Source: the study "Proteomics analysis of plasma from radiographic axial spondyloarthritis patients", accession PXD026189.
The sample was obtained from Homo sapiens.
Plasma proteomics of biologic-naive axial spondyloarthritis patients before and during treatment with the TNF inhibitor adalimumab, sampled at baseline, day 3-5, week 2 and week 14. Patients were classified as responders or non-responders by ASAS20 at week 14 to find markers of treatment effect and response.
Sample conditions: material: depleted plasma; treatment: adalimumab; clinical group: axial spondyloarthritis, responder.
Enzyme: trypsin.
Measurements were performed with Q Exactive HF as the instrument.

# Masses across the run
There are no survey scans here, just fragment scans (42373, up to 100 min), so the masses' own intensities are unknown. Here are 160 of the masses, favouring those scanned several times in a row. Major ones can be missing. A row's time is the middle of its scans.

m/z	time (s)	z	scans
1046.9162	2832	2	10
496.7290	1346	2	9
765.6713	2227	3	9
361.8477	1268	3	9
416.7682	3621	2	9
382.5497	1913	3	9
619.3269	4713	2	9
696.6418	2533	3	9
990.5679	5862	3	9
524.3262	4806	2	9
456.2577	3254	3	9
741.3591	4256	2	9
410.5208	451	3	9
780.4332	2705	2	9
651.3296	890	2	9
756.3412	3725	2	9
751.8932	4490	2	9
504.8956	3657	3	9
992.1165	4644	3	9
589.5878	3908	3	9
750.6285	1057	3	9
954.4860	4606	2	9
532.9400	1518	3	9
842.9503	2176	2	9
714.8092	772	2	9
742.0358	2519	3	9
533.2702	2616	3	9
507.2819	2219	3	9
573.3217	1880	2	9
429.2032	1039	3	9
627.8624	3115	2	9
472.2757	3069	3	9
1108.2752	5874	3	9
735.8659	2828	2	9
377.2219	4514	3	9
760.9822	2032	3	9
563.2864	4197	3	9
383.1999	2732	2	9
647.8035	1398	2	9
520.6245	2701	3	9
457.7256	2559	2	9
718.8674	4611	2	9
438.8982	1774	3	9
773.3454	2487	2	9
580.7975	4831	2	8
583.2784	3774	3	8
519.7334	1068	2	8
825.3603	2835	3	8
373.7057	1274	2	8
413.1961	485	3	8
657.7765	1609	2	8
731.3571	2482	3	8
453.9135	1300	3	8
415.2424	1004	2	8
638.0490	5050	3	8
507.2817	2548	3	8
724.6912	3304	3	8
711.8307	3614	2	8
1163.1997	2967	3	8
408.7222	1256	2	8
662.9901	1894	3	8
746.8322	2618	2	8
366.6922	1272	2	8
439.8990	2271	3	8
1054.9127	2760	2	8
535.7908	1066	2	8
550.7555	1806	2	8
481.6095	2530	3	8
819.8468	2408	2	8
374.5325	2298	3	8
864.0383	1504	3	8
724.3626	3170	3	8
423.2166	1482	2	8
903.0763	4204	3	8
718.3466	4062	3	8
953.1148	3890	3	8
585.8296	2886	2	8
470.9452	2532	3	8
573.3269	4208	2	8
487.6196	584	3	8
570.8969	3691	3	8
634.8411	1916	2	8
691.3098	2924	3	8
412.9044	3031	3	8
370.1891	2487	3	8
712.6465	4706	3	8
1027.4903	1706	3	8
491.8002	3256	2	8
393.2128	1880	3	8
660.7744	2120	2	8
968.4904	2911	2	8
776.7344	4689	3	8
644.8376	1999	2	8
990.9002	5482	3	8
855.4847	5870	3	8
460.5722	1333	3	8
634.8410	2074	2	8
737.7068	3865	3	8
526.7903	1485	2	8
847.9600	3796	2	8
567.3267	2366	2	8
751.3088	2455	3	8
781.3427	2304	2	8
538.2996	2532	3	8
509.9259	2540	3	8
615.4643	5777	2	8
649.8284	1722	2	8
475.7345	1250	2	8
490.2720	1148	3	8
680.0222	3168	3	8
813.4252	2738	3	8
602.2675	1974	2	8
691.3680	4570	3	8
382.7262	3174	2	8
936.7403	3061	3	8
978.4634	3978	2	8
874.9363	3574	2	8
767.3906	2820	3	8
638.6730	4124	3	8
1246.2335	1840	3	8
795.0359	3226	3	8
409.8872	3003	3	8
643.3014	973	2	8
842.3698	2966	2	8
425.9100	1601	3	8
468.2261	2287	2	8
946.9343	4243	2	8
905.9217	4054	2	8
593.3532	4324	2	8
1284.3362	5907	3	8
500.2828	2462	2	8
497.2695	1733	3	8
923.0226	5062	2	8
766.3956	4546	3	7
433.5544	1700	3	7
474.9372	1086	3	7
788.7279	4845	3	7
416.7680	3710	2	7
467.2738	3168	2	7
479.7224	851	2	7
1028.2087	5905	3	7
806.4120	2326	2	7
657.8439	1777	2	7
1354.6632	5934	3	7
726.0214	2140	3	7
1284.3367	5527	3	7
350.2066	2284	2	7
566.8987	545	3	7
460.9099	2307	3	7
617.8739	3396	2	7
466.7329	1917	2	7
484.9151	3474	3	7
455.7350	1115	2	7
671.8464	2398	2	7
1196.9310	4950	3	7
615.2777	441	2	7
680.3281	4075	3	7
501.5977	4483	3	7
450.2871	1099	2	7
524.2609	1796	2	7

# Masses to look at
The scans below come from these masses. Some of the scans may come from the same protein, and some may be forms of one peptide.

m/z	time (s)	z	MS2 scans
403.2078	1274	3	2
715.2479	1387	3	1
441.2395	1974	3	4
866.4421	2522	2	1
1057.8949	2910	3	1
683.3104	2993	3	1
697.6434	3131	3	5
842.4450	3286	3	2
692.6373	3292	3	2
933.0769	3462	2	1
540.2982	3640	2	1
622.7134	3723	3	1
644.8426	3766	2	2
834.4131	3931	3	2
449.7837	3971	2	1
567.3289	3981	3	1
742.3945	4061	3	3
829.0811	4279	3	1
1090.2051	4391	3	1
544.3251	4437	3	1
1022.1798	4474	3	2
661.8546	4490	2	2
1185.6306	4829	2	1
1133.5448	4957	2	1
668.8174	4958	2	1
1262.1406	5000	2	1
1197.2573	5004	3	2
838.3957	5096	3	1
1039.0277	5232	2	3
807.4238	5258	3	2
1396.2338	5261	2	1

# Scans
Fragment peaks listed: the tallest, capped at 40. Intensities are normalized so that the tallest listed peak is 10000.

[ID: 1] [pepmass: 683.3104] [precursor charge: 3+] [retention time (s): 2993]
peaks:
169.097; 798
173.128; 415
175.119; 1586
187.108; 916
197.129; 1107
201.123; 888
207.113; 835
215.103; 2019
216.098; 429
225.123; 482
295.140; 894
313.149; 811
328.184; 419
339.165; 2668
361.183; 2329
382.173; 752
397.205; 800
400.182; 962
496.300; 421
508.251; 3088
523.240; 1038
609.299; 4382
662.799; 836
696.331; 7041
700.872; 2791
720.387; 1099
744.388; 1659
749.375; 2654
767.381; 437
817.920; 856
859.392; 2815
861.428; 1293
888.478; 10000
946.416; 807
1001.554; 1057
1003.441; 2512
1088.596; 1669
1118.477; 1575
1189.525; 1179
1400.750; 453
Identified fragments: 175.119 (y1+ +R), 361.183 (y3+ +GE), 508.251 (y4+ +F), 609.299 (y5+ +T), 696.331 (y6+ +S), 859.392 (y7+ +Y), 946.416 (y8+ +S), 1003.441 (y9+ +G), 1118.477 (y10+ +D), 225.123 (b2+ +[Gln->pyro-Glu]-QL), 339.165 (b3+ +N), 767.381 (b6+ +YKH), 523.240 (b8++ +YD), 1189.525 (b10+ +GS), 207.113 (b2-H2O+), 749.375 (b6-H2O+), 197.129 (a2+)
Top candidate: [Gln->pyro-Glu]-QLNYKHYDGSYSTFGER
Chance of being right: 99%
Protein: Alpha-2-macroglobulin (A2M, P01023)

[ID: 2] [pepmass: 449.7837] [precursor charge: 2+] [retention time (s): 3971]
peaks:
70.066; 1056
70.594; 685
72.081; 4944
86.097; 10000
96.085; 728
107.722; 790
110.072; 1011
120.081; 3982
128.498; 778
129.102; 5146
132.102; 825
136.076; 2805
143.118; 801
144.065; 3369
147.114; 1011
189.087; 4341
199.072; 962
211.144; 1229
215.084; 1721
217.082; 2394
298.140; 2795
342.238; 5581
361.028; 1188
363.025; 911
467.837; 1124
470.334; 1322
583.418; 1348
Identified fragments: 132.102 (y1+ +L), 342.238 (y3+ +PL), 470.334 (y4+ +K), 583.418 (y5+ +I), 217.082 (b2+ +DT), 199.072 (b2-H2O+), 298.140 (b3-H2O+), 189.087 (a2+), 211.144 (int(PL)), 70.066 (imm. P), 72.081 (imm. V), 86.097 (imm. L/I)
Top candidate: DTVIKPLL
Chance of being right: 99%
Protein: Alpha-2-macroglobulin (A2M, P01023)

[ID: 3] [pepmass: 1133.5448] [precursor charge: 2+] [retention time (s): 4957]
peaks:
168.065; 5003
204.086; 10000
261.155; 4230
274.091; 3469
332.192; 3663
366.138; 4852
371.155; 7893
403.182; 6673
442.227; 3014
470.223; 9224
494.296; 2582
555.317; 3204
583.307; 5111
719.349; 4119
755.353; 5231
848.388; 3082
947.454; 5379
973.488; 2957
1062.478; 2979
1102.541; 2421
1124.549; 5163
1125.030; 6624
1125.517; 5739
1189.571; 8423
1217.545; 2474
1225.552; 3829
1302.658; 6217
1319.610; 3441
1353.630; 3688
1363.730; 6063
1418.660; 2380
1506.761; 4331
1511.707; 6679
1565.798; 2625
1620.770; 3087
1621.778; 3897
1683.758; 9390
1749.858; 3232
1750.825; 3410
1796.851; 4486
Identified fragments: 261.155 (y2+ +NK), 332.192 (y3+ +A), 719.349 (y6+ +NC[Carbamidomethyl]L), 848.388 (y7+ +E), 947.454 (y8+ +V), 1062.478 (y9+ +D), 1225.552 (y10+ +Y), 1353.630 (y11+ +K), 1511.707 (y13+ +SA), 1683.758 (y15+ +GD), 1796.851 (y16+ +I), 371.155 (b4+), 470.223 (b5+ +V), 583.307 (b6+ +I), 755.353 (b8+ +GD), 1319.610 (b13+), 1418.660 (b14+ +V), 442.227 (a5+), 1125.030 (parent-NH3++)
Top candidate: PTGDVIGDSAKYDVENC[Carbamidomethyl]LANK
Chance of being right: 90%
Protein: Alpha-2-macroglobulin (A2M, P01023)

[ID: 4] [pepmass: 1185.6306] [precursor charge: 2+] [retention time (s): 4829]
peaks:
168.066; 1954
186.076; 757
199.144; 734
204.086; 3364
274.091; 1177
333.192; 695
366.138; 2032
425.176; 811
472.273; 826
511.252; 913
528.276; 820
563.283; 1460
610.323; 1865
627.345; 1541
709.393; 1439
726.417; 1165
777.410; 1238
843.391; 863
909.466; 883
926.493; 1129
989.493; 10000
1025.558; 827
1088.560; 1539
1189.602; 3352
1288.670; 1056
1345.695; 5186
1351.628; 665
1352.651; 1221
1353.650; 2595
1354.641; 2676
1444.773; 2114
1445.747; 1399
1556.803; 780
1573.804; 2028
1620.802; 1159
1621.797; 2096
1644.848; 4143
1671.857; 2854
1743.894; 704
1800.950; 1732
Identified fragments: 333.192 (y2+ +WK), 563.283 (y4+ +TE), 777.410 (y6+ +TI), 989.493 (y8+ +PD), 1088.560 (y9+ +V), 1189.602 (y10+ +T), 1288.670 (y11+ +V), 1345.695 (y12+ +G), 1444.773 (y13+ +V), 1573.804 (y14+ +E), 1644.848 (y15+ +A), 1743.894 (y16+ +V), 1800.950 (y17+ +G), 199.144 (b2+ +VV), 627.345 (b7+), 726.417 (b8+ +V), 926.493 (b10+ +AE), 1025.558 (b11+ +V), 1556.803 (y14-NH3+), 610.323 (b7-NH3+), 709.393 (b8-NH3+), 909.466 (b10-NH3+)
Top candidate: VVVNSAGVAEVGVTVPDTITEWK
Chance of being right: 99%
Protein: Alpha-2-macroglobulin (A2M, P01023)

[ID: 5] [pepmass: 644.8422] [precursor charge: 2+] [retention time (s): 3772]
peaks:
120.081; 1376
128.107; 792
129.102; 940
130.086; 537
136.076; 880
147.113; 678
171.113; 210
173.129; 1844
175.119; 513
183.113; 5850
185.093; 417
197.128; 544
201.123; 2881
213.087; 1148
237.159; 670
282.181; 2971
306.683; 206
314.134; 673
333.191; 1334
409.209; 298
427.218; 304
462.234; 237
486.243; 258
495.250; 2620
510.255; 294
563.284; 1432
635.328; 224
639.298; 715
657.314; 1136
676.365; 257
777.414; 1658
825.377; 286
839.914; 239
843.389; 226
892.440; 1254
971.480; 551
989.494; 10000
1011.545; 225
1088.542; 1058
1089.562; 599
Against scan 4, this peptide measures about 1081.58 Da lighter. Shared peaks include scan 4's y2+, y4+, y6+ and y8+.
Identified fragments: 147.113 (y1+ +K), 333.191 (y2+ +W), 462.234 (y3+ +E), 563.284 (y4+ +T), 676.365 (y5+ +I), 777.414 (y6+ +T), 892.440 (y7+ +D), 989.494 (y8+ +P), 495.250 (y8++), 201.123 (b2+ +VT), 129.102 (y1-H2O+), 130.086 (y1-NH3+), 971.480 (y8-H2O+), 486.243 (y8-H2O++), 183.113 (b2-H2O+), 282.181 (b3-H2O+), 173.129 (a2+), 185.093 (int(PD-CO)), 197.128 (int(VP)), 213.087 (int(PD)), 314.134 (int(PDT)), 427.218 (int(PDTI))
Top candidate: VTVPDTITEWK
Chance of being right: 99%
Protein: Alpha-2-macroglobulin (A2M, P01023) (or a close relative)

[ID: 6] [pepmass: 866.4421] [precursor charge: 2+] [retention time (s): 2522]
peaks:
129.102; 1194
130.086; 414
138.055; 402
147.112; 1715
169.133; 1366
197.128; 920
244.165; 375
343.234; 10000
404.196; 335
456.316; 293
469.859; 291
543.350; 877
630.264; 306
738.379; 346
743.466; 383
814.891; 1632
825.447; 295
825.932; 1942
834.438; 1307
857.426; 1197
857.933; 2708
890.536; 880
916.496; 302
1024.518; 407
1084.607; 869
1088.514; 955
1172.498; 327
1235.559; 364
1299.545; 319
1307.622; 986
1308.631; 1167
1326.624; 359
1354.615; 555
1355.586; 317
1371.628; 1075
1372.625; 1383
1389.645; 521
Identified fragments: 147.112 (y1+ +K), 343.234 (y3+ +PV), 456.316 (y4+ +I), 543.350 (y5+ +S), 743.466 (y7+ +SI), 890.536 (y8+ +F), 1084.607 (y10+ +GH), 1389.645 (b12+), 129.102 (y1-H2O+), 130.086 (y1-NH3+), 1172.498 (b10-NH3+), 1371.628 (b12-H2O+), 1372.625 (b12-NH3+), 834.438 (parent-CH4SO++), 857.426 (parent-H2O++), 857.933 (parent-NH3++), 169.133 (int(PV-CO)), 197.128 (int(PV))
Top candidate: QEDM[Oxidation]KGHFSISIPVK
Chance of being right: 99%
Protein: Alpha-2-macroglobulin (A2M, P01023)

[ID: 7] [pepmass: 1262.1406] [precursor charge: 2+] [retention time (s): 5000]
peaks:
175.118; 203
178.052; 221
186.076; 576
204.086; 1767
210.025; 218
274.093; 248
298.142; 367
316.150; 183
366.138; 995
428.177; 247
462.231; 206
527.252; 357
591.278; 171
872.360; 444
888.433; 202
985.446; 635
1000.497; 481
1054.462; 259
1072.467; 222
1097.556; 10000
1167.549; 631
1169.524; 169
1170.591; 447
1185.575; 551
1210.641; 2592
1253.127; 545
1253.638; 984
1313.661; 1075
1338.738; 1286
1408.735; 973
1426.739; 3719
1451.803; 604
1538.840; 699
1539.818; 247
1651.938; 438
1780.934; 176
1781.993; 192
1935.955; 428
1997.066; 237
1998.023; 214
Identified fragments: 175.118 (y1+ +R), 462.231 (y4+ +ESA), 591.278 (y5+ +E), 1000.497 (y9+), 1097.556 (y10+ +P), 1210.641 (y11+ +L), 1338.738 (y12+ +K), 1451.803 (y13+ +L), 1538.840 (y14+ +S), 1651.938 (y15+ +L), 1997.066 (y18+ +SEE), 428.177 (b5+), 527.252 (b6+ +V), 872.360 (b9+ +SEE), 985.446 (b10+ +L), 1072.467 (b11+ +S), 1185.575 (b12+ +L), 1313.661 (b13+ +K), 1426.739 (b14+ +L), 1054.462 (b11-H2O+), 1167.549 (b12-H2O+), 1408.735 (b14-H2O+), 1253.127 (parent-H2O++), 1253.638 (parent-NH3++), 316.150 (int(EVS))
Top candidate: PSGGEVSEELSLKLPPNVVEESAR
Chance of being right: 90%
Protein: Alpha-2-macroglobulin (A2M, P01023)

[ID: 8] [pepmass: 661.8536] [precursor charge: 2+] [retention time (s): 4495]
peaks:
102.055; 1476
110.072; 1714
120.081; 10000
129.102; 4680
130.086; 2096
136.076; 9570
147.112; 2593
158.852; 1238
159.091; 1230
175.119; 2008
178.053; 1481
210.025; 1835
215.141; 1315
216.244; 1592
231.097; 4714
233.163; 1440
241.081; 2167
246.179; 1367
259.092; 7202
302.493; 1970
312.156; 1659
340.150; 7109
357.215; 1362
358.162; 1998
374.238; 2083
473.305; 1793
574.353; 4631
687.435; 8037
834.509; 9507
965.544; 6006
Identified fragments: 147.112 (y1+ +K), 246.179 (y2+ +V), 374.238 (y3+ +Q), 473.305 (y4+ +V), 574.353 (y5+ +T), 687.435 (y6+ +L), 834.509 (y7+ +F), 965.544 (y8+ +M), 259.092 (b2+ +EE), 358.162 (b3+ +V), 129.102 (y1-H2O+), 130.086 (y1-NH3+), 357.215 (y3-NH3+), 241.081 (b2-H2O+), 340.150 (b3-H2O+), 102.055 (a1+), 231.097 (a2+), 120.081 (imm. F)
Top candidate: EEVMFLTVQVK
Chance of being right: 99%
Protein: Alpha-2-macroglobulin (A2M, P01023)

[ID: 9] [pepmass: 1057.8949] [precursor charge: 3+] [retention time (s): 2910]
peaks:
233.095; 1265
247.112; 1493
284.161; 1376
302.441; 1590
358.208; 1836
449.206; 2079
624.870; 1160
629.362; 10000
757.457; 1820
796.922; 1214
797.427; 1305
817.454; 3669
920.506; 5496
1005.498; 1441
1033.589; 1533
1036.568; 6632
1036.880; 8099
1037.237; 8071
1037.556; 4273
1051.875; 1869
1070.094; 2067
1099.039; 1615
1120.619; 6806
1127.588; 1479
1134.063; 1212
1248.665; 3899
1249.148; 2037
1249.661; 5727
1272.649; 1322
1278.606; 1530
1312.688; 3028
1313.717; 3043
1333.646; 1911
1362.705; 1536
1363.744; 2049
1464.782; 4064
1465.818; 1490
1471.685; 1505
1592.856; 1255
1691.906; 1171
Identified fragments: 629.362 (y6+), 757.457 (y7+ +K), 920.506 (y8+ +Y), 1033.589 (y9+ +I), 1120.619 (y10+ +S), 624.870 (y11++ +K), 1363.744 (y12+ +D), 1464.782 (y13+ +T), 1592.856 (y14+ +Q), 796.922 (y14++), 1691.906 (y15+ +V), 1248.665 (y22++), 1312.688 (y23++ +K), 449.206 (b4+), 1333.646 (b12+), 284.161 (b3-H2O+), 1051.875 (parent-H2O+++), 797.427 (y14++ M+1)
Top candidate: TTVM[Oxidation]VKNEDSLVFVQTDKSIYKPGQTVK
Chance of being right: 99%
Protein: Alpha-2-macroglobulin (A2M, P01023)

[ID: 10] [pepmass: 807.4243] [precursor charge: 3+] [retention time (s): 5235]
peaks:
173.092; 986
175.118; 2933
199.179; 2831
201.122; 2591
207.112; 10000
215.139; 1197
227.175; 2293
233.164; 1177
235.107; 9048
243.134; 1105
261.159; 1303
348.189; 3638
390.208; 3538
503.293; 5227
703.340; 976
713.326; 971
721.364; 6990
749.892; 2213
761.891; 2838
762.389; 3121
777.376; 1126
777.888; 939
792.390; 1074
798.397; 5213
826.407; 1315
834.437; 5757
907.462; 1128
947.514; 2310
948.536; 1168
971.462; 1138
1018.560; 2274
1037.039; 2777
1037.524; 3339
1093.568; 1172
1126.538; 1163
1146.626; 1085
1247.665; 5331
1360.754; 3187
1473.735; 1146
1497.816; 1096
Identified fragments: 175.118 (y1+ +R), 390.208 (y3+ +SQ), 503.293 (y4+ +L), 721.364 (y5+ +W[Dioxidation]), 834.437 (y6+ +I), 947.514 (y7+ +L), 1018.560 (y8+ +A), 1146.626 (y9+ +Q), 1247.665 (y10+ +T), 1360.754 (y11+ +I), 1497.816 (y12+ +H), 1037.039 (y17++), 1093.568 (y18++ +I), 235.107 (b2+ +AY), 348.189 (b3+ +I), 1473.735 (b13+), 703.340 (y5-H2O+), 207.112 (a2+), 199.179 (int(LI-CO)), 201.122 (int(LS)), 215.139 (int(IT)), 227.175 (int(LI)), 233.164 (int(IF-CO)), 261.159 (int(IF))
Top candidate: AYIFIDEAHITQALIW[Dioxidation]LSQR
Chance of being right: 90%
Protein: Alpha-2-macroglobulin (A2M, P01023)

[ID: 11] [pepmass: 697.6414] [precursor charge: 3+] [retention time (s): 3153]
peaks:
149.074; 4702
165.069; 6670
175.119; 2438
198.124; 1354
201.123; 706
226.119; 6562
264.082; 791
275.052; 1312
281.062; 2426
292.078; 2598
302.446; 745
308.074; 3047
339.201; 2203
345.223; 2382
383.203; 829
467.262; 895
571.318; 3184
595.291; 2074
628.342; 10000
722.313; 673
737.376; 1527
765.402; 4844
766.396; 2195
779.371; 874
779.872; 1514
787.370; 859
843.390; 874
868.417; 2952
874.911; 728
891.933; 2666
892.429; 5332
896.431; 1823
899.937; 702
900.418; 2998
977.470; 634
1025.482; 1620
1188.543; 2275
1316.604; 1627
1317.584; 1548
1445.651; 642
Identified fragments: 175.119 (y1+ +R), 345.223 (y3+ +GL), 571.318 (y5+ +PE), 628.342 (y6+ +G), 765.402 (y7+ +H), 383.203 (y7++), 896.431 (y8+ +M), 1025.482 (y9+ +E), 1188.543 (y10+ +Y), 1317.584 (y11+ +Q[Deamidated]), 1445.651 (y12+ +Q), 779.872 (y13++ +L), 892.429 (y15++ +PQ), 308.074 (b2+ +M[Oxidation]C[Carbamidomethyl]), 198.124 (int(PQ-CO)), 226.119 (int(PQ)), 339.201 (int(PQL)), 467.262 (int(PQLQ))
Top candidate: M[Oxidation]C[Carbamidomethyl]PQLQQ[Deamidated]YEMHGPEGLR
Chance of being right: 45%
Alternative assignments: M[Oxidation]C[Carbamidomethyl]PQLQ[Deamidated]QYEMHGPEGLR 40%; MC[Carbamidomethyl]P[Oxidation]QLQQ[Deamidated]YEMHGPEGLR 5%; M[Oxidation]C[Carbamidomethyl]PQ[Deamidated]LQQYEMHGPEGLR 5%
Protein: Alpha-2-macroglobulin (A2M, P01023)

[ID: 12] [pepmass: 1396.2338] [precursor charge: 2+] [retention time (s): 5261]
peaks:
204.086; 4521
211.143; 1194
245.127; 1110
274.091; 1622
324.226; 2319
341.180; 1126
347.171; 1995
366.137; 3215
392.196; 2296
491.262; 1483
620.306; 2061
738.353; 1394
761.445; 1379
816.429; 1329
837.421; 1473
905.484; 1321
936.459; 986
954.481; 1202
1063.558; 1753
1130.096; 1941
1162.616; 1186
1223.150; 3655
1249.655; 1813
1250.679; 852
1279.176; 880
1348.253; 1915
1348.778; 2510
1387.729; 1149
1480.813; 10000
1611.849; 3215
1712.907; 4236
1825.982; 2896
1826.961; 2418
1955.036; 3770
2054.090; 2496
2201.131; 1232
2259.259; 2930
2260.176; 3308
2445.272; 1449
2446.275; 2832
Identified fragments: 1480.813 (y13+), 1611.849 (y14+ +M), 1712.907 (y15+ +T), 1825.982 (y16+ +L), 1955.036 (y17+ +E), 2054.090 (y18+ +V), 2201.131 (y19+ +F), 2445.272 (y21+ +PF), 1223.150 (y21++), 347.171 (b3+ +AFQ), 738.353 (b6+ +PFF), 837.421 (b7+ +V), 1162.616 (b10-H2O+), 1387.729 (parent-NH3++), 245.127 (int(PF)), 392.196 (int(PFF)), 491.262 (int(PFFV)), 620.306 (int(PFFVE)), 2446.275 (y21+ M+1)
Top candidate: AFQPFFVELTMPYSVIRGEAFTLK
Chance of being right: 90%
Protein: Alpha-2-macroglobulin (A2M, P01023)

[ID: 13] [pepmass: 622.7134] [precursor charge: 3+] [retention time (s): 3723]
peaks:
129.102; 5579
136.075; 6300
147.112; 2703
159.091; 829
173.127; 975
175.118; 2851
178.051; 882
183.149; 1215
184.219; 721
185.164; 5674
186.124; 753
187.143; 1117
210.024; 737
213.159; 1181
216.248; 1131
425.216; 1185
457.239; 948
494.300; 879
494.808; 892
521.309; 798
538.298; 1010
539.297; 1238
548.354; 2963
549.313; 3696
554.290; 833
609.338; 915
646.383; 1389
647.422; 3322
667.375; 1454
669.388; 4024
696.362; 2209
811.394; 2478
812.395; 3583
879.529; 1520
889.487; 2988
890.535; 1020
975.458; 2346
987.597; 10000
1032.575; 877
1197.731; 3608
Identified fragments: 175.118 (y1+ +R), 548.354 (y4+ +IFI), 647.422 (y5+ +V), 890.535 (y7+ +N[Deamidated]K), 987.597 (y8+ +P), 494.300 (y8++), 1197.731 (y10+ +PI), 213.159 (b2+ +LV), 669.388 (b7+), 879.529 (b9+ +PI), 185.164 (a2+), 186.124 (int(GK))
Top candidate: LVDGKGVPIPN[Deamidated]KVIFIR
Chance of being right: 85%
Protein: Alpha-2-macroglobulin (A2M, P01023)

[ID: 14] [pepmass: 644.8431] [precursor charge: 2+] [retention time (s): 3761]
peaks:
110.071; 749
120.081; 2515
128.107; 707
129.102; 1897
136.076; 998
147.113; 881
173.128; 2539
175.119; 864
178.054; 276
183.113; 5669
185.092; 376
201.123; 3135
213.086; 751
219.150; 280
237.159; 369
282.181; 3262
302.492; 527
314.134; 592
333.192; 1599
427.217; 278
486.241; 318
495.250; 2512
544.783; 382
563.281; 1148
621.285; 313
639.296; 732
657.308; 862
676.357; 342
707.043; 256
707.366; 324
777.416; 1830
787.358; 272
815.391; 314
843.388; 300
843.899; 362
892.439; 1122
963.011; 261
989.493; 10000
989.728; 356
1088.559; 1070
The same precursor as scan 5 and at about the same time. Shared peaks include that scan's b2+, y1+, y2+, y4+, y6+, y7+, y8+ and y8++.
Identified fragments: 147.113 (y1+ +K), 333.192 (y2+ +W), 563.281 (y4+ +TE), 777.416 (y6+ +TI), 892.439 (y7+ +D), 989.493 (y8+ +P), 495.250 (y8++), 1088.559 (y9+ +V), 544.783 (y9++), 201.123 (b2+ +VT), 129.102 (y1-H2O+), 486.241 (y8-H2O++), 183.113 (b2-H2O+), 282.181 (b3-H2O+), 173.128 (a2+), 185.092 (int(PD-CO)), 213.086 (int(PD)), 314.134 (int(PDT)), 427.217 (int(PDTI)), 657.308 (int(PDTITE))
Top candidate: VTVPDTITEWK
Chance of being right: 99%
Protein: Alpha-2-macroglobulin (A2M, P01023) (or a close relative)

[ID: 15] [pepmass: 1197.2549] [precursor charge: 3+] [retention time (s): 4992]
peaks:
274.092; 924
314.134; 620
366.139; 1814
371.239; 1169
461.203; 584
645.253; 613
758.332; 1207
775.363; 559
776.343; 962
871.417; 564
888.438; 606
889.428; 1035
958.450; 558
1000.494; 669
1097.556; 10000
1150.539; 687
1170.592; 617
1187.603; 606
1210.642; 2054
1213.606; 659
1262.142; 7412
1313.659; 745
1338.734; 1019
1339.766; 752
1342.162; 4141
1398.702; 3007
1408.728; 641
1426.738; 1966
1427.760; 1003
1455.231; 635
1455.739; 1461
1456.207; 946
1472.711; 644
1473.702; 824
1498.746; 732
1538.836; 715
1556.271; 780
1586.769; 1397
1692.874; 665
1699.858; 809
Against scan 7, this peptide measures about 1066.48 Da heavier. Recurring here: scan 7's y9+, y10+, y11+, y12+ and y14+.
Identified fragments: 1000.494 (y9+), 1097.556 (y10+ +P), 1210.642 (y11+ +L), 1338.734 (y12+ +K), 1538.836 (y14+ +SL), 1213.606 (y23++), 1262.142 (y24++ +P), 1342.162 (y25++ +C[Carbamidomethyl]), 1398.702 (y26++ +L), 1455.231 (y27++ +L), 1498.746 (y28++ +S), 1556.271 (y29++ +N[Deamidated]), 314.134 (b3-H2O+), 461.203 (b4-H2O+), 776.343 (b7-H2O+), 889.428 (b8-H2O+), 1455.739 (y27++ M+1)
Top candidate: ETTFN[Deamidated]SLLC[Carbamidomethyl]PSGGEVSEELSLKLPPNVVEESAR
Chance of being right: 80%
Alternative assignments: ETTFNSLLC[Carbamidomethyl]PSGGEVSEELSLKLPPNVVEESAR at M+1 5%
Protein: Alpha-2-macroglobulin (A2M, P01023)

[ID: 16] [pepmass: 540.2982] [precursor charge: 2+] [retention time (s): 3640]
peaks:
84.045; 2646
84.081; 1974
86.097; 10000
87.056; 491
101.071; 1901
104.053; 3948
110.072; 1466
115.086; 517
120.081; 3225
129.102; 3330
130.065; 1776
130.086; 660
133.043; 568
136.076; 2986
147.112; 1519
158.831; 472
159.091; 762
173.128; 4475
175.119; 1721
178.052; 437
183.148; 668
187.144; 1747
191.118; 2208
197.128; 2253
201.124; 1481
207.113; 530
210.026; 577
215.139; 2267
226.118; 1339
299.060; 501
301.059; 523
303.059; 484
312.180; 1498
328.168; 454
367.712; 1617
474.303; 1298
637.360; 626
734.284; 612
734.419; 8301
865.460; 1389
Identified fragments: 175.119 (y1+ +R), 474.303 (y4+ +SVI), 637.360 (y5+ +Y), 734.419 (y6+ +P), 367.712 (y6++), 865.460 (y7+ +M), 215.139 (b2+ +LT), 197.128 (b2-H2O+), 328.168 (b3-H2O+), 187.144 (a2+), 86.097 (imm. L/I), 104.053 (imm. M), 136.076 (imm. Y)
Top candidate: LTMPYSVIR
Chance of being right: 99%
Protein: Alpha-2-macroglobulin (A2M, P01023) (or a close relative)

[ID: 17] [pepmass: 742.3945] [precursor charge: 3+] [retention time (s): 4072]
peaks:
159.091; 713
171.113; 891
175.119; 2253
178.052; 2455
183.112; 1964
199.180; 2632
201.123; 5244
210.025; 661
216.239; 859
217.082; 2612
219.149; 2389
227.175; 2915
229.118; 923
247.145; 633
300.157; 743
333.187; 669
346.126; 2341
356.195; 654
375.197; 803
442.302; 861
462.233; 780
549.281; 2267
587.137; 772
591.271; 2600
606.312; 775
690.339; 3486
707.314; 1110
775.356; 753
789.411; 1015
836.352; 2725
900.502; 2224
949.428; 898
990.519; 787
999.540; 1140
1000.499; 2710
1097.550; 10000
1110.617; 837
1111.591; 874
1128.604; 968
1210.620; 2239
Against scan 7, this peptide measures about 298.10 Da lighter. The peaks in common include scan 7's y1+, y4+, y5+, y9+, y10+ and y11+.
Identified fragments: 175.119 (y1+ +R), 333.187 (y3+ +SA), 462.233 (y4+ +E), 591.271 (y5+ +E), 690.339 (y6+ +V), 789.411 (y7+ +V), 1000.499 (y9+ +PN), 1097.550 (y10+ +P), 549.281 (y10++), 1210.620 (y11+ +L), 229.118 (b2+ +EV), 1128.604 (b10+), 990.519 (b18++), 1110.617 (b10-H2O+), 1111.591 (b10-NH3+), 201.123 (a2+), 217.082 (int(SE)), 442.302 (int(LSLK))
Top candidate: EVSEELSLKLPPNVVEESAR
Chance of being right: 99%
Protein: Alpha-2-macroglobulin (A2M, P01023)

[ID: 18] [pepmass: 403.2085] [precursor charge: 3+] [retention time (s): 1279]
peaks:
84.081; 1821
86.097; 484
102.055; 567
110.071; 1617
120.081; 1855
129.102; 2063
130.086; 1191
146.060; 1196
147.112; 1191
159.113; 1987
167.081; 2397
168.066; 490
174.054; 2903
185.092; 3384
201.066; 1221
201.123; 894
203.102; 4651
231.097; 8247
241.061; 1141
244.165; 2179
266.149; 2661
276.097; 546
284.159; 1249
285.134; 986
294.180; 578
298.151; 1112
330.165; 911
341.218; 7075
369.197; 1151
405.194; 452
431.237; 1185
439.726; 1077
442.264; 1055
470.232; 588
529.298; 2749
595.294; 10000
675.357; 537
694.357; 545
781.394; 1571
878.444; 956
Identified fragments: 369.197 (y3+ +HGR), 595.294 (y5+ +PE), 298.151 (y5++), 694.357 (y6+ +V), 781.394 (y7+ +S), 878.444 (y8+ +P), 439.726 (y8++), 231.097 (b2+ +TE), 330.165 (b3+ +V), 203.102 (a2+), 167.081 (int(PS-H2O)), 185.092 (int(PS)), 266.149 (int(VPS-H2O)), 284.159 (int(VPS)), 102.055 (imm. E), 110.071 (imm. H)
Top candidate: TEVPSVPEHGR
Chance of being right: 99%
Protein: Alpha-2-macroglobulin (A2M, P01023)

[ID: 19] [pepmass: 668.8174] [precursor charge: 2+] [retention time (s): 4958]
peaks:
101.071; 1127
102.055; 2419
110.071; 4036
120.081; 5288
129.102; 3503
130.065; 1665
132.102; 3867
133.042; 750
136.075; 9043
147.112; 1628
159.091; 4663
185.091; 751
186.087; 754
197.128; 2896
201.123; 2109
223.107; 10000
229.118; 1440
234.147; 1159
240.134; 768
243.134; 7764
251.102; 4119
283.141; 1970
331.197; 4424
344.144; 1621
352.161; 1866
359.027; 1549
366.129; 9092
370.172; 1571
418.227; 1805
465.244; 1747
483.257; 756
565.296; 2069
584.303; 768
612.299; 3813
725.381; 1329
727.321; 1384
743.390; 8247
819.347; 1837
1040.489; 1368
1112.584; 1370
Identified fragments: 132.102 (y1+ +I), 743.390 (y8+), 251.102 (b2+ +SY), 366.129 (b3+ +D), 819.347 (b8+), 243.134 (y2-H2O+), 725.381 (y8-H2O+), 223.107 (a2+), 186.087 (int(GAG)), 201.123 (int(SL)), 229.118 (int(DL)), 283.141 (int(PGAG)), 344.144 (int(DLD)), 370.172 (int(PGAGS)), 483.257 (int(PGAGSL)), 102.055 (imm. E), 136.075 (imm. Y)
Top candidate: SYDLDPGAGSLEI
Chance of being right: 90%
Protein: Apolipoprotein F (APOF, Q13790)

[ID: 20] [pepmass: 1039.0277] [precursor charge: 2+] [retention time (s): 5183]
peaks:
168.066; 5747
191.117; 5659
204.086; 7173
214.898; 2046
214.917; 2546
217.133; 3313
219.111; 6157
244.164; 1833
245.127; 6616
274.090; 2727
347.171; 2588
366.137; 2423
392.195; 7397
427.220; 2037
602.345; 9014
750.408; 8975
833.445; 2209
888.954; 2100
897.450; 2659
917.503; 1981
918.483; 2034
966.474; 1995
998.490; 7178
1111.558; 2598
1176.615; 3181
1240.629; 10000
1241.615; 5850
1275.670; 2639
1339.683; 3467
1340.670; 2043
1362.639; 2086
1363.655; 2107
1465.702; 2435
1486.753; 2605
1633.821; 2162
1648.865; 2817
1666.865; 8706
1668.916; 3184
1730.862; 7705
Relative to scan 12, the neutral mass is about 714.41 Da lighter. Recurring here: that scan's b3+. Moved by the same mass: scan 12's y14+ to 897.450 (y7+ here), y15+ to 998.490 (y8+ here), y16+ to 1111.558 (y9+ here), y17+ to 1240.629 (y10+ here), y18+ to 1339.683 (y11+ here).
Identified fragments: 750.408 (y6+), 897.450 (y7+ +M[Oxidation]), 998.490 (y8+ +T), 1111.558 (y9+ +L), 1240.629 (y10+ +E), 1339.683 (y11+ +V), 1486.753 (y12+ +F), 1633.821 (y13+ +F), 1730.862 (y14+ +P), 219.111 (b2+ +AF), 347.171 (b3+ +Q), 966.474 (b8+), 833.445 (y7-CH4SO+), 1176.615 (y10-CH4SO+), 1666.865 (y14-CH4SO+), 191.117 (a2+), 392.195 (int(PFF))
Top candidate: AFQPFFVELTM[Oxidation]P[Oxidation]YSVIR
Chance of being right: 55%
Protein: Alpha-2-macroglobulin (A2M, P01023) (or a close relative), if the peptide is right

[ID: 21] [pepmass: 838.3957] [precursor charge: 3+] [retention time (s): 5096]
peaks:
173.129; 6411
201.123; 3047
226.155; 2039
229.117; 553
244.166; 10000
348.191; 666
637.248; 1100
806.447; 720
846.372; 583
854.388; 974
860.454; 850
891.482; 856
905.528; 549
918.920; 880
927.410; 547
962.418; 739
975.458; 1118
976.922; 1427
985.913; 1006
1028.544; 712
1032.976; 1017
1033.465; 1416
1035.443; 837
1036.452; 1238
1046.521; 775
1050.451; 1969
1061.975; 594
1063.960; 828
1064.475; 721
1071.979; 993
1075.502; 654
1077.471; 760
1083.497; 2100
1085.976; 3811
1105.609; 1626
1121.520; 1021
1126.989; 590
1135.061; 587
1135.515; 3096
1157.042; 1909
Identified fragments: 244.166 (y2+ +PK), 891.482 (y8+), 1028.544 (y9+ +H), 854.388 (y15++), 918.920 (y16++ +E), 975.458 (y17++ +L), 1032.976 (y18++ +D), 1083.497 (y19++ +T), 1157.042 (y20++ +F), 201.123 (b2+ +SL), 348.191 (b3+ +F), 976.922 (b17++), 1050.451 (b18++ +F), 1085.976 (b19++ +A), 1135.515 (b20++ +V), 226.155 (y2-H2O+), 1077.471 (b19-NH3++), 1126.989 (b20-NH3++), 173.129 (a2+), 229.117 (int(DL))
Top candidate: SLFTDLEAENDVLHC[Carbamidomethyl]VAFAVPK and a calcium ion in place of two protons (+37.947 Da), position not fixed by the fragments
Chance of being right: 90%
Protein: Alpha-2-macroglobulin (A2M, P01023)

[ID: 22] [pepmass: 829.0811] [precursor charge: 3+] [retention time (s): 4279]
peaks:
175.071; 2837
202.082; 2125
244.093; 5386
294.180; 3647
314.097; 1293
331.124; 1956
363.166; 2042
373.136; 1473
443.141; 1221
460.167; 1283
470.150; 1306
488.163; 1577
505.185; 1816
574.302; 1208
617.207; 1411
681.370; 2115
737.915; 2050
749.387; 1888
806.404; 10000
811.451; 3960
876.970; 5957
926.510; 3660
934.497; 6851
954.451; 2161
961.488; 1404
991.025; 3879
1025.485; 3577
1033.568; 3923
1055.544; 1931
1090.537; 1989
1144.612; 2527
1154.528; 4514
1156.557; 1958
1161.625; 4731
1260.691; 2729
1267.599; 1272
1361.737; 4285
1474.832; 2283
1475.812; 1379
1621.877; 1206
Identified fragments: 294.180 (y2+ +FK), 749.387 (y6+), 806.404 (y7+ +G), 934.497 (y8+ +K), 1033.568 (y9+ +V), 1161.625 (y10+ +Q), 1260.691 (y11+ +V), 1361.737 (y12+ +T), 681.370 (y12++), 1474.832 (y13+ +L), 737.915 (y13++), 1621.877 (y14+ +F), 811.451 (y14++), 876.970 (y15++ +M), 926.510 (y16++ +V), 991.025 (y17++ +E), 1055.544 (y18++ +E), 175.071 (b2+ +SS), 505.185 (b5+ +SNE), 244.093 (b3-H2O+), 488.163 (b5-NH3+), 617.207 (b6-NH3+), 202.082 (int(SN)), 331.124 (int(SNE)), 373.136 (int(NEE)), 460.167 (int(SNEE))
Top candidate: SSSNEEVMFLTVQVKGPTQEFK
Chance of being right: 99%
Protein: Alpha-2-macroglobulin (A2M, P01023)

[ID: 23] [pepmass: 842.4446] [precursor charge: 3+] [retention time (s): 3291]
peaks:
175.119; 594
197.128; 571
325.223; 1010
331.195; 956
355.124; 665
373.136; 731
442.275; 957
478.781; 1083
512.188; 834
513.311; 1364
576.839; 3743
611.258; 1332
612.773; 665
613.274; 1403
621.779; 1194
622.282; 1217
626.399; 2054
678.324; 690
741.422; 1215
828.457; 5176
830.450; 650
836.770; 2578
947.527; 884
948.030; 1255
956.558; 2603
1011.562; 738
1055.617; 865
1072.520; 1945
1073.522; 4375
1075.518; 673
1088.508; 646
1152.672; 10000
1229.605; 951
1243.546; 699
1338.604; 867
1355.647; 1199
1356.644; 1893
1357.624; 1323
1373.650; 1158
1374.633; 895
Identified fragments: 175.119 (y1+ +R), 442.275 (y4+ +PVA), 513.311 (y5+ +A), 626.399 (y6+ +I), 741.422 (y7+ +D), 828.457 (y8+ +S), 956.558 (y9+ +K), 478.781 (y9++), 1055.617 (y10+ +V), 1152.672 (y11+ +P), 576.839 (y11++), 947.527 (y18++), 373.136 (b3+ +QED), 1373.650 (b12+), 355.124 (b3-H2O+), 1243.546 (b11-NH3+), 621.779 (b11-H2O++), 1355.647 (b12-H2O+), 678.324 (b12-H2O++), 836.770 (parent-NH3+++), 197.128 (int(PV)), 325.223 (int(PVK)), 622.282 (b11-H2O++ M+1), 948.030 (y18++ M+1), 1356.644 (b12-H2O+ M+1)
Top candidate: QEDMKGHFSISIPVKSDIAPVAR
Chance of being right: 99%
Protein: Alpha-2-macroglobulin (A2M, P01023)

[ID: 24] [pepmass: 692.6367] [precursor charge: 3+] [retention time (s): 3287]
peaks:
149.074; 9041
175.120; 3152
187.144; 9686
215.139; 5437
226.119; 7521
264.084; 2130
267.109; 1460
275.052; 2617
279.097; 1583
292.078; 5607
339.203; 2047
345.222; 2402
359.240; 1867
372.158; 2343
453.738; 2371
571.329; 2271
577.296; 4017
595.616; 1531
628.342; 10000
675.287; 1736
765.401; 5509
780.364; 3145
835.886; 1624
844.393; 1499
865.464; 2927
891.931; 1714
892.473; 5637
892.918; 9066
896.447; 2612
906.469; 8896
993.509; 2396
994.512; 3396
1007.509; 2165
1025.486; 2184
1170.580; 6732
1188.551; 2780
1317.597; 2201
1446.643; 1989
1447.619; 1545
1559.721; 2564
Identified fragments: 175.120 (y1+ +R), 345.222 (y3+ +GL), 571.329 (y5+ +PE), 628.342 (y6+ +G), 765.401 (y7+ +H), 896.447 (y8+ +M), 1025.486 (y9+ +E), 1188.551 (y10+ +Y), 1317.597 (y11+ +Q[Deamidated]), 1446.643 (y12+ +Q[Deamidated]), 1559.721 (y13+ +L), 780.364 (y13++), 844.393 (y14++ +Q), 892.918 (y15++ +P), 595.616 (y15+++), 292.078 (b2+ +MC[Carbamidomethyl]), 835.886 (y14-NH3++), 264.084 (a2+), 226.119 (int(PQ)), 339.203 (int(PQL))
Top candidate: MC[Carbamidomethyl]PQLQ[Deamidated]Q[Deamidated]YEMHGPEGLR
Chance of being right: 98%
Protein: Alpha-2-macroglobulin (A2M, P01023)

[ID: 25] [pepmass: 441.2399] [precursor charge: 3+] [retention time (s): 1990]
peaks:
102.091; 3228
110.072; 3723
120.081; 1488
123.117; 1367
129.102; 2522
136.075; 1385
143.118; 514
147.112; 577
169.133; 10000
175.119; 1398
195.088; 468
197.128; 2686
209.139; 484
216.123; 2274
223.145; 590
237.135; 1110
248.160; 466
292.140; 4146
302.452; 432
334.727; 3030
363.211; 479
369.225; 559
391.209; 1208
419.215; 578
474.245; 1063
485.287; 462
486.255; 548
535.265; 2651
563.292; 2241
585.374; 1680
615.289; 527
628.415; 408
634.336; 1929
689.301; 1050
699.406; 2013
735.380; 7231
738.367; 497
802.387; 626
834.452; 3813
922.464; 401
Identified fragments: 175.119 (y1+ +R), 535.265 (y4+ +SIC[Carbamidomethyl]), 634.336 (y5+ +V), 735.380 (y6+ +T), 834.452 (y7+ +V), 486.255 (y8++ +H), 563.292 (y10++ +PG), 197.128 (b2+ +PV), 485.287 (b10-H2O++), 169.133 (a2+), 195.088 (int(GH)), 209.139 (int(HV-CO)), 237.135 (int(HV)), 292.140 (int(PGH)), 391.209 (int(VPGH)), 110.072 (imm. H)
Top candidate: PVPGHVTVSIC[Carbamidomethyl]R
Chance of being right: 99%
Protein: Alpha-2-macroglobulin (A2M, P01023)

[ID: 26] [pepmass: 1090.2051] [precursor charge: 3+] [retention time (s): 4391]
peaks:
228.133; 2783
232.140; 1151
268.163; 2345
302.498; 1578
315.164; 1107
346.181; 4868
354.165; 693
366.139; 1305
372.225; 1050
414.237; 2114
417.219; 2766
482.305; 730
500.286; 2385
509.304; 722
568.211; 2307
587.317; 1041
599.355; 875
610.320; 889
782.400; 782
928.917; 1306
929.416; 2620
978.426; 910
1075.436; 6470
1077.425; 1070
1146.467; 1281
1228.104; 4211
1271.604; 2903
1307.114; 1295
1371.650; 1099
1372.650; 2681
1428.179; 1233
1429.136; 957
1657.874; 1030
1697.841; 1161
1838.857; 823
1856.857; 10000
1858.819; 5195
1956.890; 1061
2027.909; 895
Identified fragments: 232.140 (y2+ +GR), 346.181 (y3+ +N), 417.219 (y4+ +A), 568.211 (y5+ +C[Trioxidation]), 1075.436 (y9+), 1146.467 (y10+ +A), 1856.857 (y16+), 928.917 (y16++), 1228.104 (y22++), 1271.604 (y23++ +S), 1307.114 (y24++ +A), 1371.650 (y25++ +E), 1428.179 (y26++ +L), 414.237 (b4+), 268.163 (b3-H2O+), 509.304 (b5-H2O+), 228.133 (int(VQ)), 315.164 (int(SVQ)), 500.286 (int(PAFLA)), 599.355 (int(PAFLAV)), 929.416 (y16++ M+1)
Top candidate: VSVQLEASPAFLAVPVEKEQAPHC[Carbamidomethyl]IC[Trioxidation]ANGR
Chance of being right: 40%
Protein: Alpha-2-macroglobulin (A2M, P01023), if the peptide is right

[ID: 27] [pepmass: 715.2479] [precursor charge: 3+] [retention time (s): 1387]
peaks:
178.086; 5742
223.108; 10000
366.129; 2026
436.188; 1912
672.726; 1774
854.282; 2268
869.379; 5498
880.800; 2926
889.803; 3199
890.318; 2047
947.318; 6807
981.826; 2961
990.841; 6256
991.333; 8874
Identified fragments: 436.188 (y3+ +C[Carbamidomethyl]EK), 869.379 (y7+), 854.282 (y14++), 889.803 (y15++ +A), 947.318 (y16++ +D), 990.841 (y17++ +S), 366.129 (b3+ +YSD), 880.800 (y15-H2O++), 981.826 (y17-H2O++), 223.108 (a2+)
Top candidate: YSDASDC[Carbamidomethyl]HGEDSQAFC[Carbamidomethyl]EK with a calcium ion in place of two protons (+37.947 Da) (unlocalised)
Chance of being right: 40%
Protein: Alpha-2-macroglobulin (A2M, P01023), if the peptide is right

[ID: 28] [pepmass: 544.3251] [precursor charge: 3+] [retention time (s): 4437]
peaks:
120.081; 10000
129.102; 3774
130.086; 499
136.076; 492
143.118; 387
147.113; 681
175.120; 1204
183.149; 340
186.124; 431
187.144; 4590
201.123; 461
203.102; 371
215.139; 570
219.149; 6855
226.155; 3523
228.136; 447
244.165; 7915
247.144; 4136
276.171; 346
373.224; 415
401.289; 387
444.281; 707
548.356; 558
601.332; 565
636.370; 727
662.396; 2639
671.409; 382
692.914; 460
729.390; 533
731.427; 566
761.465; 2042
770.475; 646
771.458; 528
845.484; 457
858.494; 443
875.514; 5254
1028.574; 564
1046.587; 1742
Identified fragments: 147.113 (y1+ +K), 244.165 (y2+ +P), 444.281 (y4+ +TV), 671.409 (y6+ +QV), 770.475 (y7+ +V), 1046.587 (y9+ +FE), 636.370 (y11++ +PK), 692.914 (y12++ +L), 247.144 (b2+ +FV), 129.102 (y1-H2O+), 130.086 (y1-NH3+), 226.155 (y2-H2O+), 1028.574 (y9-H2O+), 219.149 (a2+), 201.123 (int(VT)), 228.136 (int(VQ)), 276.171 (int(KF)), 373.224 (int(PKF)), 601.332 (int(PKFEV)), 729.390 (int(PKFEVQ)), 120.081 (imm. F)
Top candidate: FVLPKFEVQVTVPK
Chance of being right: 99%
Protein: Alpha-2-macroglobulin (A2M, P01023)

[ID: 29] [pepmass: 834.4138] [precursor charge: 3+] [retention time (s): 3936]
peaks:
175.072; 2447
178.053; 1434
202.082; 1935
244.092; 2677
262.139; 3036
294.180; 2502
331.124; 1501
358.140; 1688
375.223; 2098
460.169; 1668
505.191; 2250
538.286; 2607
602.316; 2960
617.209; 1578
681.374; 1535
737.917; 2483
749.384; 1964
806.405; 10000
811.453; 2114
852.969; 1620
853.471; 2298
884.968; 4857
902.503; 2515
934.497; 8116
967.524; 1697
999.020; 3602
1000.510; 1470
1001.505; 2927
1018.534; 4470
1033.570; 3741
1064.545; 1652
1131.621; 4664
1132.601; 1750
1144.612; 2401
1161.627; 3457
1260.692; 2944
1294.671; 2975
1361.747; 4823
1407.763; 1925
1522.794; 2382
Compared with scan 22, this peptide measures about 16.00 Da heavier. The peaks in common include that scan's y8+, y9+, y10+, y11+, y12+, y12++, y13++ and y14++. Moved by the same mass, divided by the ion's charge: that scan's y15++ to 884.968, y17++ to 999.020.
Identified fragments: 294.180 (y2+ +FK), 749.384 (y6+), 806.405 (y7+ +G), 934.497 (y8+ +K), 1033.570 (y9+ +V), 1161.627 (y10+ +Q), 1260.692 (y11+ +V), 1361.747 (y12+ +T), 681.374 (y12++), 737.917 (y13++ +L), 811.453 (y14++ +F), 884.968 (y15++ +M[Oxidation]), 999.020 (y17++ +EV), 175.072 (b2+ +SS), 505.191 (b5+ +SNE), 1144.612 (y10-NH3+), 852.969 (y15-CH4SO++), 244.092 (b3-H2O+), 358.140 (b4-H2O+), 617.209 (b6-NH3+), 202.082 (int(SN)), 331.124 (int(SNE)), 460.169 (int(SNEE)), 853.471 (y15-CH4SO++ M+1)
Top candidate: SSSNEEVM[Oxidation]FLTVQVKGPTQEFK
Chance of being right: 99%
Protein: Alpha-2-macroglobulin (A2M, P01023)

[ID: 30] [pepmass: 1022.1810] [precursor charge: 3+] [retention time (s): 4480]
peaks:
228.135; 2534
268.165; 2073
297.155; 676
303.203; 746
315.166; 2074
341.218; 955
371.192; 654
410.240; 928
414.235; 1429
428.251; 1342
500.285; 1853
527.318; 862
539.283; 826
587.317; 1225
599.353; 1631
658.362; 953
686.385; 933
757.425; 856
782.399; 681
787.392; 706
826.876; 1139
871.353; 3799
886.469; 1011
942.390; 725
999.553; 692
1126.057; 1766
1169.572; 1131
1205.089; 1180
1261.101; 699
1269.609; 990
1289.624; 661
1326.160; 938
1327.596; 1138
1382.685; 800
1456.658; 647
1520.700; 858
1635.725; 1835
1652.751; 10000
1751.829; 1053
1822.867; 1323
Identified fragments: 871.353 (y7+), 942.390 (y8+ +A), 1327.596 (y11+ +KEQ), 1652.751 (y14+ +PVE), 826.876 (y14++), 1751.829 (y15+ +V), 1822.867 (y16+ +A), 1126.057 (y20++), 1169.572 (y21++ +S), 1205.089 (y22++ +A), 1269.609 (y23++ +E), 1326.160 (y24++ +L), 414.235 (b4+), 527.318 (b5+ +L), 1635.725 (y14-NH3+), 1261.101 (y23-NH3++), 268.165 (b3-H2O+), 228.135 (int(VQ)), 297.155 (int(QAP)), 315.166 (int(SVQ)), 341.218 (int(VQL)), 371.192 (int(QLE)), 428.251 (int(SVQL)), 500.285 (int(PAFLA)), 599.353 (int(PAFLAV))
Top candidate: VSVQLEASPAFLAVPVEKEQAPHC[Carbamidomethyl]IC[Carbamidomethyl]AN
Chance of being right: 90%
Protein: Alpha-2-macroglobulin (A2M, P01023)

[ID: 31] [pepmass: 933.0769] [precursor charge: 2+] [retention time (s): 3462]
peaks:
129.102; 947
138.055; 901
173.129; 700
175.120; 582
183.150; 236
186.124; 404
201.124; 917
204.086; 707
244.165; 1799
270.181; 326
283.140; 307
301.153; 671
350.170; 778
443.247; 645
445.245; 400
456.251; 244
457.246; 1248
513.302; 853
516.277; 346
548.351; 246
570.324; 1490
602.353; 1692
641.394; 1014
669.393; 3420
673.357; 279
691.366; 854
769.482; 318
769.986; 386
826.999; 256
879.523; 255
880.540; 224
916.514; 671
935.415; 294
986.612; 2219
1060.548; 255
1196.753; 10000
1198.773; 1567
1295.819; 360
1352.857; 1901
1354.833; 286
Compared with scan 13, this peptide measures about 0.98 Da lighter. Recurring here: that scan's b7+, b9+, y1+ and y4+. Shifted by that mass: that scan's y8+ to 986.612, y10+ to 1196.753.
Identified fragments: 175.120 (y1+ +R), 548.351 (y4+ +IFI), 986.612 (y8+), 1196.753 (y10+ +PI), 1295.819 (y11+ +V), 1352.857 (y12+ +G), 769.482 (y14++ +GK), 826.999 (y15++ +D), 513.302 (b5+), 570.324 (b6+ +G), 669.393 (b7+ +V), 879.523 (b9+ +PI), 641.394 (a7+), 186.124 (int(GK)), 301.153 (int(DGK)), 769.986 (y14++ M+1)
Top candidate: LVDGKGVPIPNKVIFIR
Chance of being right: 99%
Protein: Alpha-2-macroglobulin (A2M, P01023)

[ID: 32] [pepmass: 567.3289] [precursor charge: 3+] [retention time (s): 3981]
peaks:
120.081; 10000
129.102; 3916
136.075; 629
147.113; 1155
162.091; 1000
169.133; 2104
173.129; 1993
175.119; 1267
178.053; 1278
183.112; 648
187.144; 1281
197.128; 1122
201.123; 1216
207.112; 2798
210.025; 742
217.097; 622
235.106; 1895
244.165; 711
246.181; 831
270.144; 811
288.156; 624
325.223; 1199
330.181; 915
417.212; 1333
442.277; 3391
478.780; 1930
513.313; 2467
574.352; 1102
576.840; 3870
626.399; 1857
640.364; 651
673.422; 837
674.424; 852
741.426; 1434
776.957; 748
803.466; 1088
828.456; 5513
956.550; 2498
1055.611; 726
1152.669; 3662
Against scan 23, this peptide measures about 825.35 Da lighter. Shared peaks include that scan's y6+, y7+, y8+, y9+, y9++, y10+, y11+ and y11++.
Identified fragments: 175.119 (y1+ +R), 442.277 (y4+ +PVA), 513.313 (y5+ +A), 626.399 (y6+ +I), 741.426 (y7+ +D), 828.456 (y8+ +S), 956.550 (y9+ +K), 478.780 (y9++), 1055.611 (y10+ +V), 1152.669 (y11+ +P), 576.840 (y11++), 776.957 (y15++), 235.106 (b2+ +FS), 217.097 (b2-H2O+), 330.181 (b3-H2O+), 417.212 (b4-H2O+), 207.112 (a2+), 169.133 (int(PV-CO)), 173.129 (int(SI-CO)), 183.112 (int(SI-H2O)), 197.128 (int(PV)), 201.123 (int(SI)), 270.144 (int(SIS-H2O)), 288.156 (int(SIS)), 325.223 (int(PVK)), 640.364 (int(PVKSDI)), 120.081 (imm. F)
Top candidate: FSISIPVKSDIAPVAR
Chance of being right: 99%
Protein: Alpha-2-macroglobulin (A2M, P01023)

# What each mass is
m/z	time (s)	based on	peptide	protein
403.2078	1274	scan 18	TEVPSVPEHGR	A2M
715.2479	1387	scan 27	YSDASDC[Carbamidomethyl]HGEDSQAFC[Carbamidomethyl]EK + a calcium ion in place of two protons (+37.947 Da) (site open) (only a guess)	A2M, if the peptide is right
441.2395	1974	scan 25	PVPGHVTVSIC[Carbamidomethyl]R	A2M
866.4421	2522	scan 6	QEDM[Oxidation]KGHFSISIPVK	A2M
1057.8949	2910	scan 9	TTVM[Oxidation]VKNEDSLVFVQTDKSIYKPGQTVK	A2M
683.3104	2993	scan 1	[Gln->pyro-Glu]-QLNYKHYDGSYSTFGER	A2M
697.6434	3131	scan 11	M[Oxidation]C[Carbamidomethyl]PQLQQ[Deamidated]YEMHGPEGLR (site uncertain)	A2M
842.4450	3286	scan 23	QEDMKGHFSISIPVKSDIAPVAR	A2M
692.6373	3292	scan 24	MC[Carbamidomethyl]PQLQ[Deamidated]Q[Deamidated]YEMHGPEGLR	A2M
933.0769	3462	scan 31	LVDGKGVPIPNKVIFIR	A2M
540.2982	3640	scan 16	LTMPYSVIR	A2M (or a close relative)
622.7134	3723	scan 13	LVDGKGVPIPN[Deamidated]KVIFIR	A2M
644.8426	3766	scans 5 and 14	VTVPDTITEWK	A2M (or a close relative)
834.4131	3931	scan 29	SSSNEEVM[Oxidation]FLTVQVKGPTQEFK	A2M
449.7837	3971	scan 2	DTVIKPLL	A2M
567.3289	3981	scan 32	FSISIPVKSDIAPVAR	A2M
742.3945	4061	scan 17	EVSEELSLKLPPNVVEESAR	A2M
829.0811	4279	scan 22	SSSNEEVMFLTVQVKGPTQEFK	A2M
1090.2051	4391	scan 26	VSVQLEASPAFLAVPVEKEQAPHC[Carbamidomethyl]IC[Trioxidation]ANGR (only a guess)	A2M, if the peptide is right
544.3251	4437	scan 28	FVLPKFEVQVTVPK	A2M
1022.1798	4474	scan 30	VSVQLEASPAFLAVPVEKEQAPHC[Carbamidomethyl]IC[Carbamidomethyl]AN	A2M
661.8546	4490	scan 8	EEVMFLTVQVK	A2M
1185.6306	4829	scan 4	VVVNSAGVAEVGVTVPDTITEWK	A2M
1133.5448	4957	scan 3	PTGDVIGDSAKYDVENC[Carbamidomethyl]LANK	A2M
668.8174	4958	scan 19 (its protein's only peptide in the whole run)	SYDLDPGAGSLEI	APOF (rests on one peptide)
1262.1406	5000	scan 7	PSGGEVSEELSLKLPPNVVEESAR	A2M
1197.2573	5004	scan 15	ETTFN[Deamidated]SLLC[Carbamidomethyl]PSGGEVSEELSLKLPPNVVEESAR (uncertain)	A2M
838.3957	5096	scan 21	SLFTDLEAENDVLHC[Carbamidomethyl]VAFAVPK with a calcium ion in place of two protons (+37.947 Da); the site is not settled	A2M
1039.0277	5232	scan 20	AFQPFFVELTM[Oxidation]P[Oxidation]YSVIR (uncertain)	A2M (or a close relative), if the peptide is right
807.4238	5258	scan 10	AYIFIDEAHITQALIW[Dioxidation]LSQR	A2M
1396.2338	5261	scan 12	AFQPFFVELTMPYSVIRGEAFTLK	A2M

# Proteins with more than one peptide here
- Scans 1, 2, 3, 4, 5, 6, 7, 8, 9, 10, 11, 12, 13, 14, 15, 16, 17, 18, 21, 22, 23, 24, 25, 28, 29, 30, 31 and 32: 24 peptides of Alpha-2-macroglobulin (A2M, P01023). These scans cover residues 72-115, 118-145, 224-237, 259-270, 371-387, 517-539, 547-567, 688-704, 744-766, 788-811, 824-851, 885-895, 897-904, 913-945, 1015-1031 and 1054-1073 of its 1474 residues. 2 of the peptides could also come from a close relative. Scans 20, 26 and 27 may belong here too.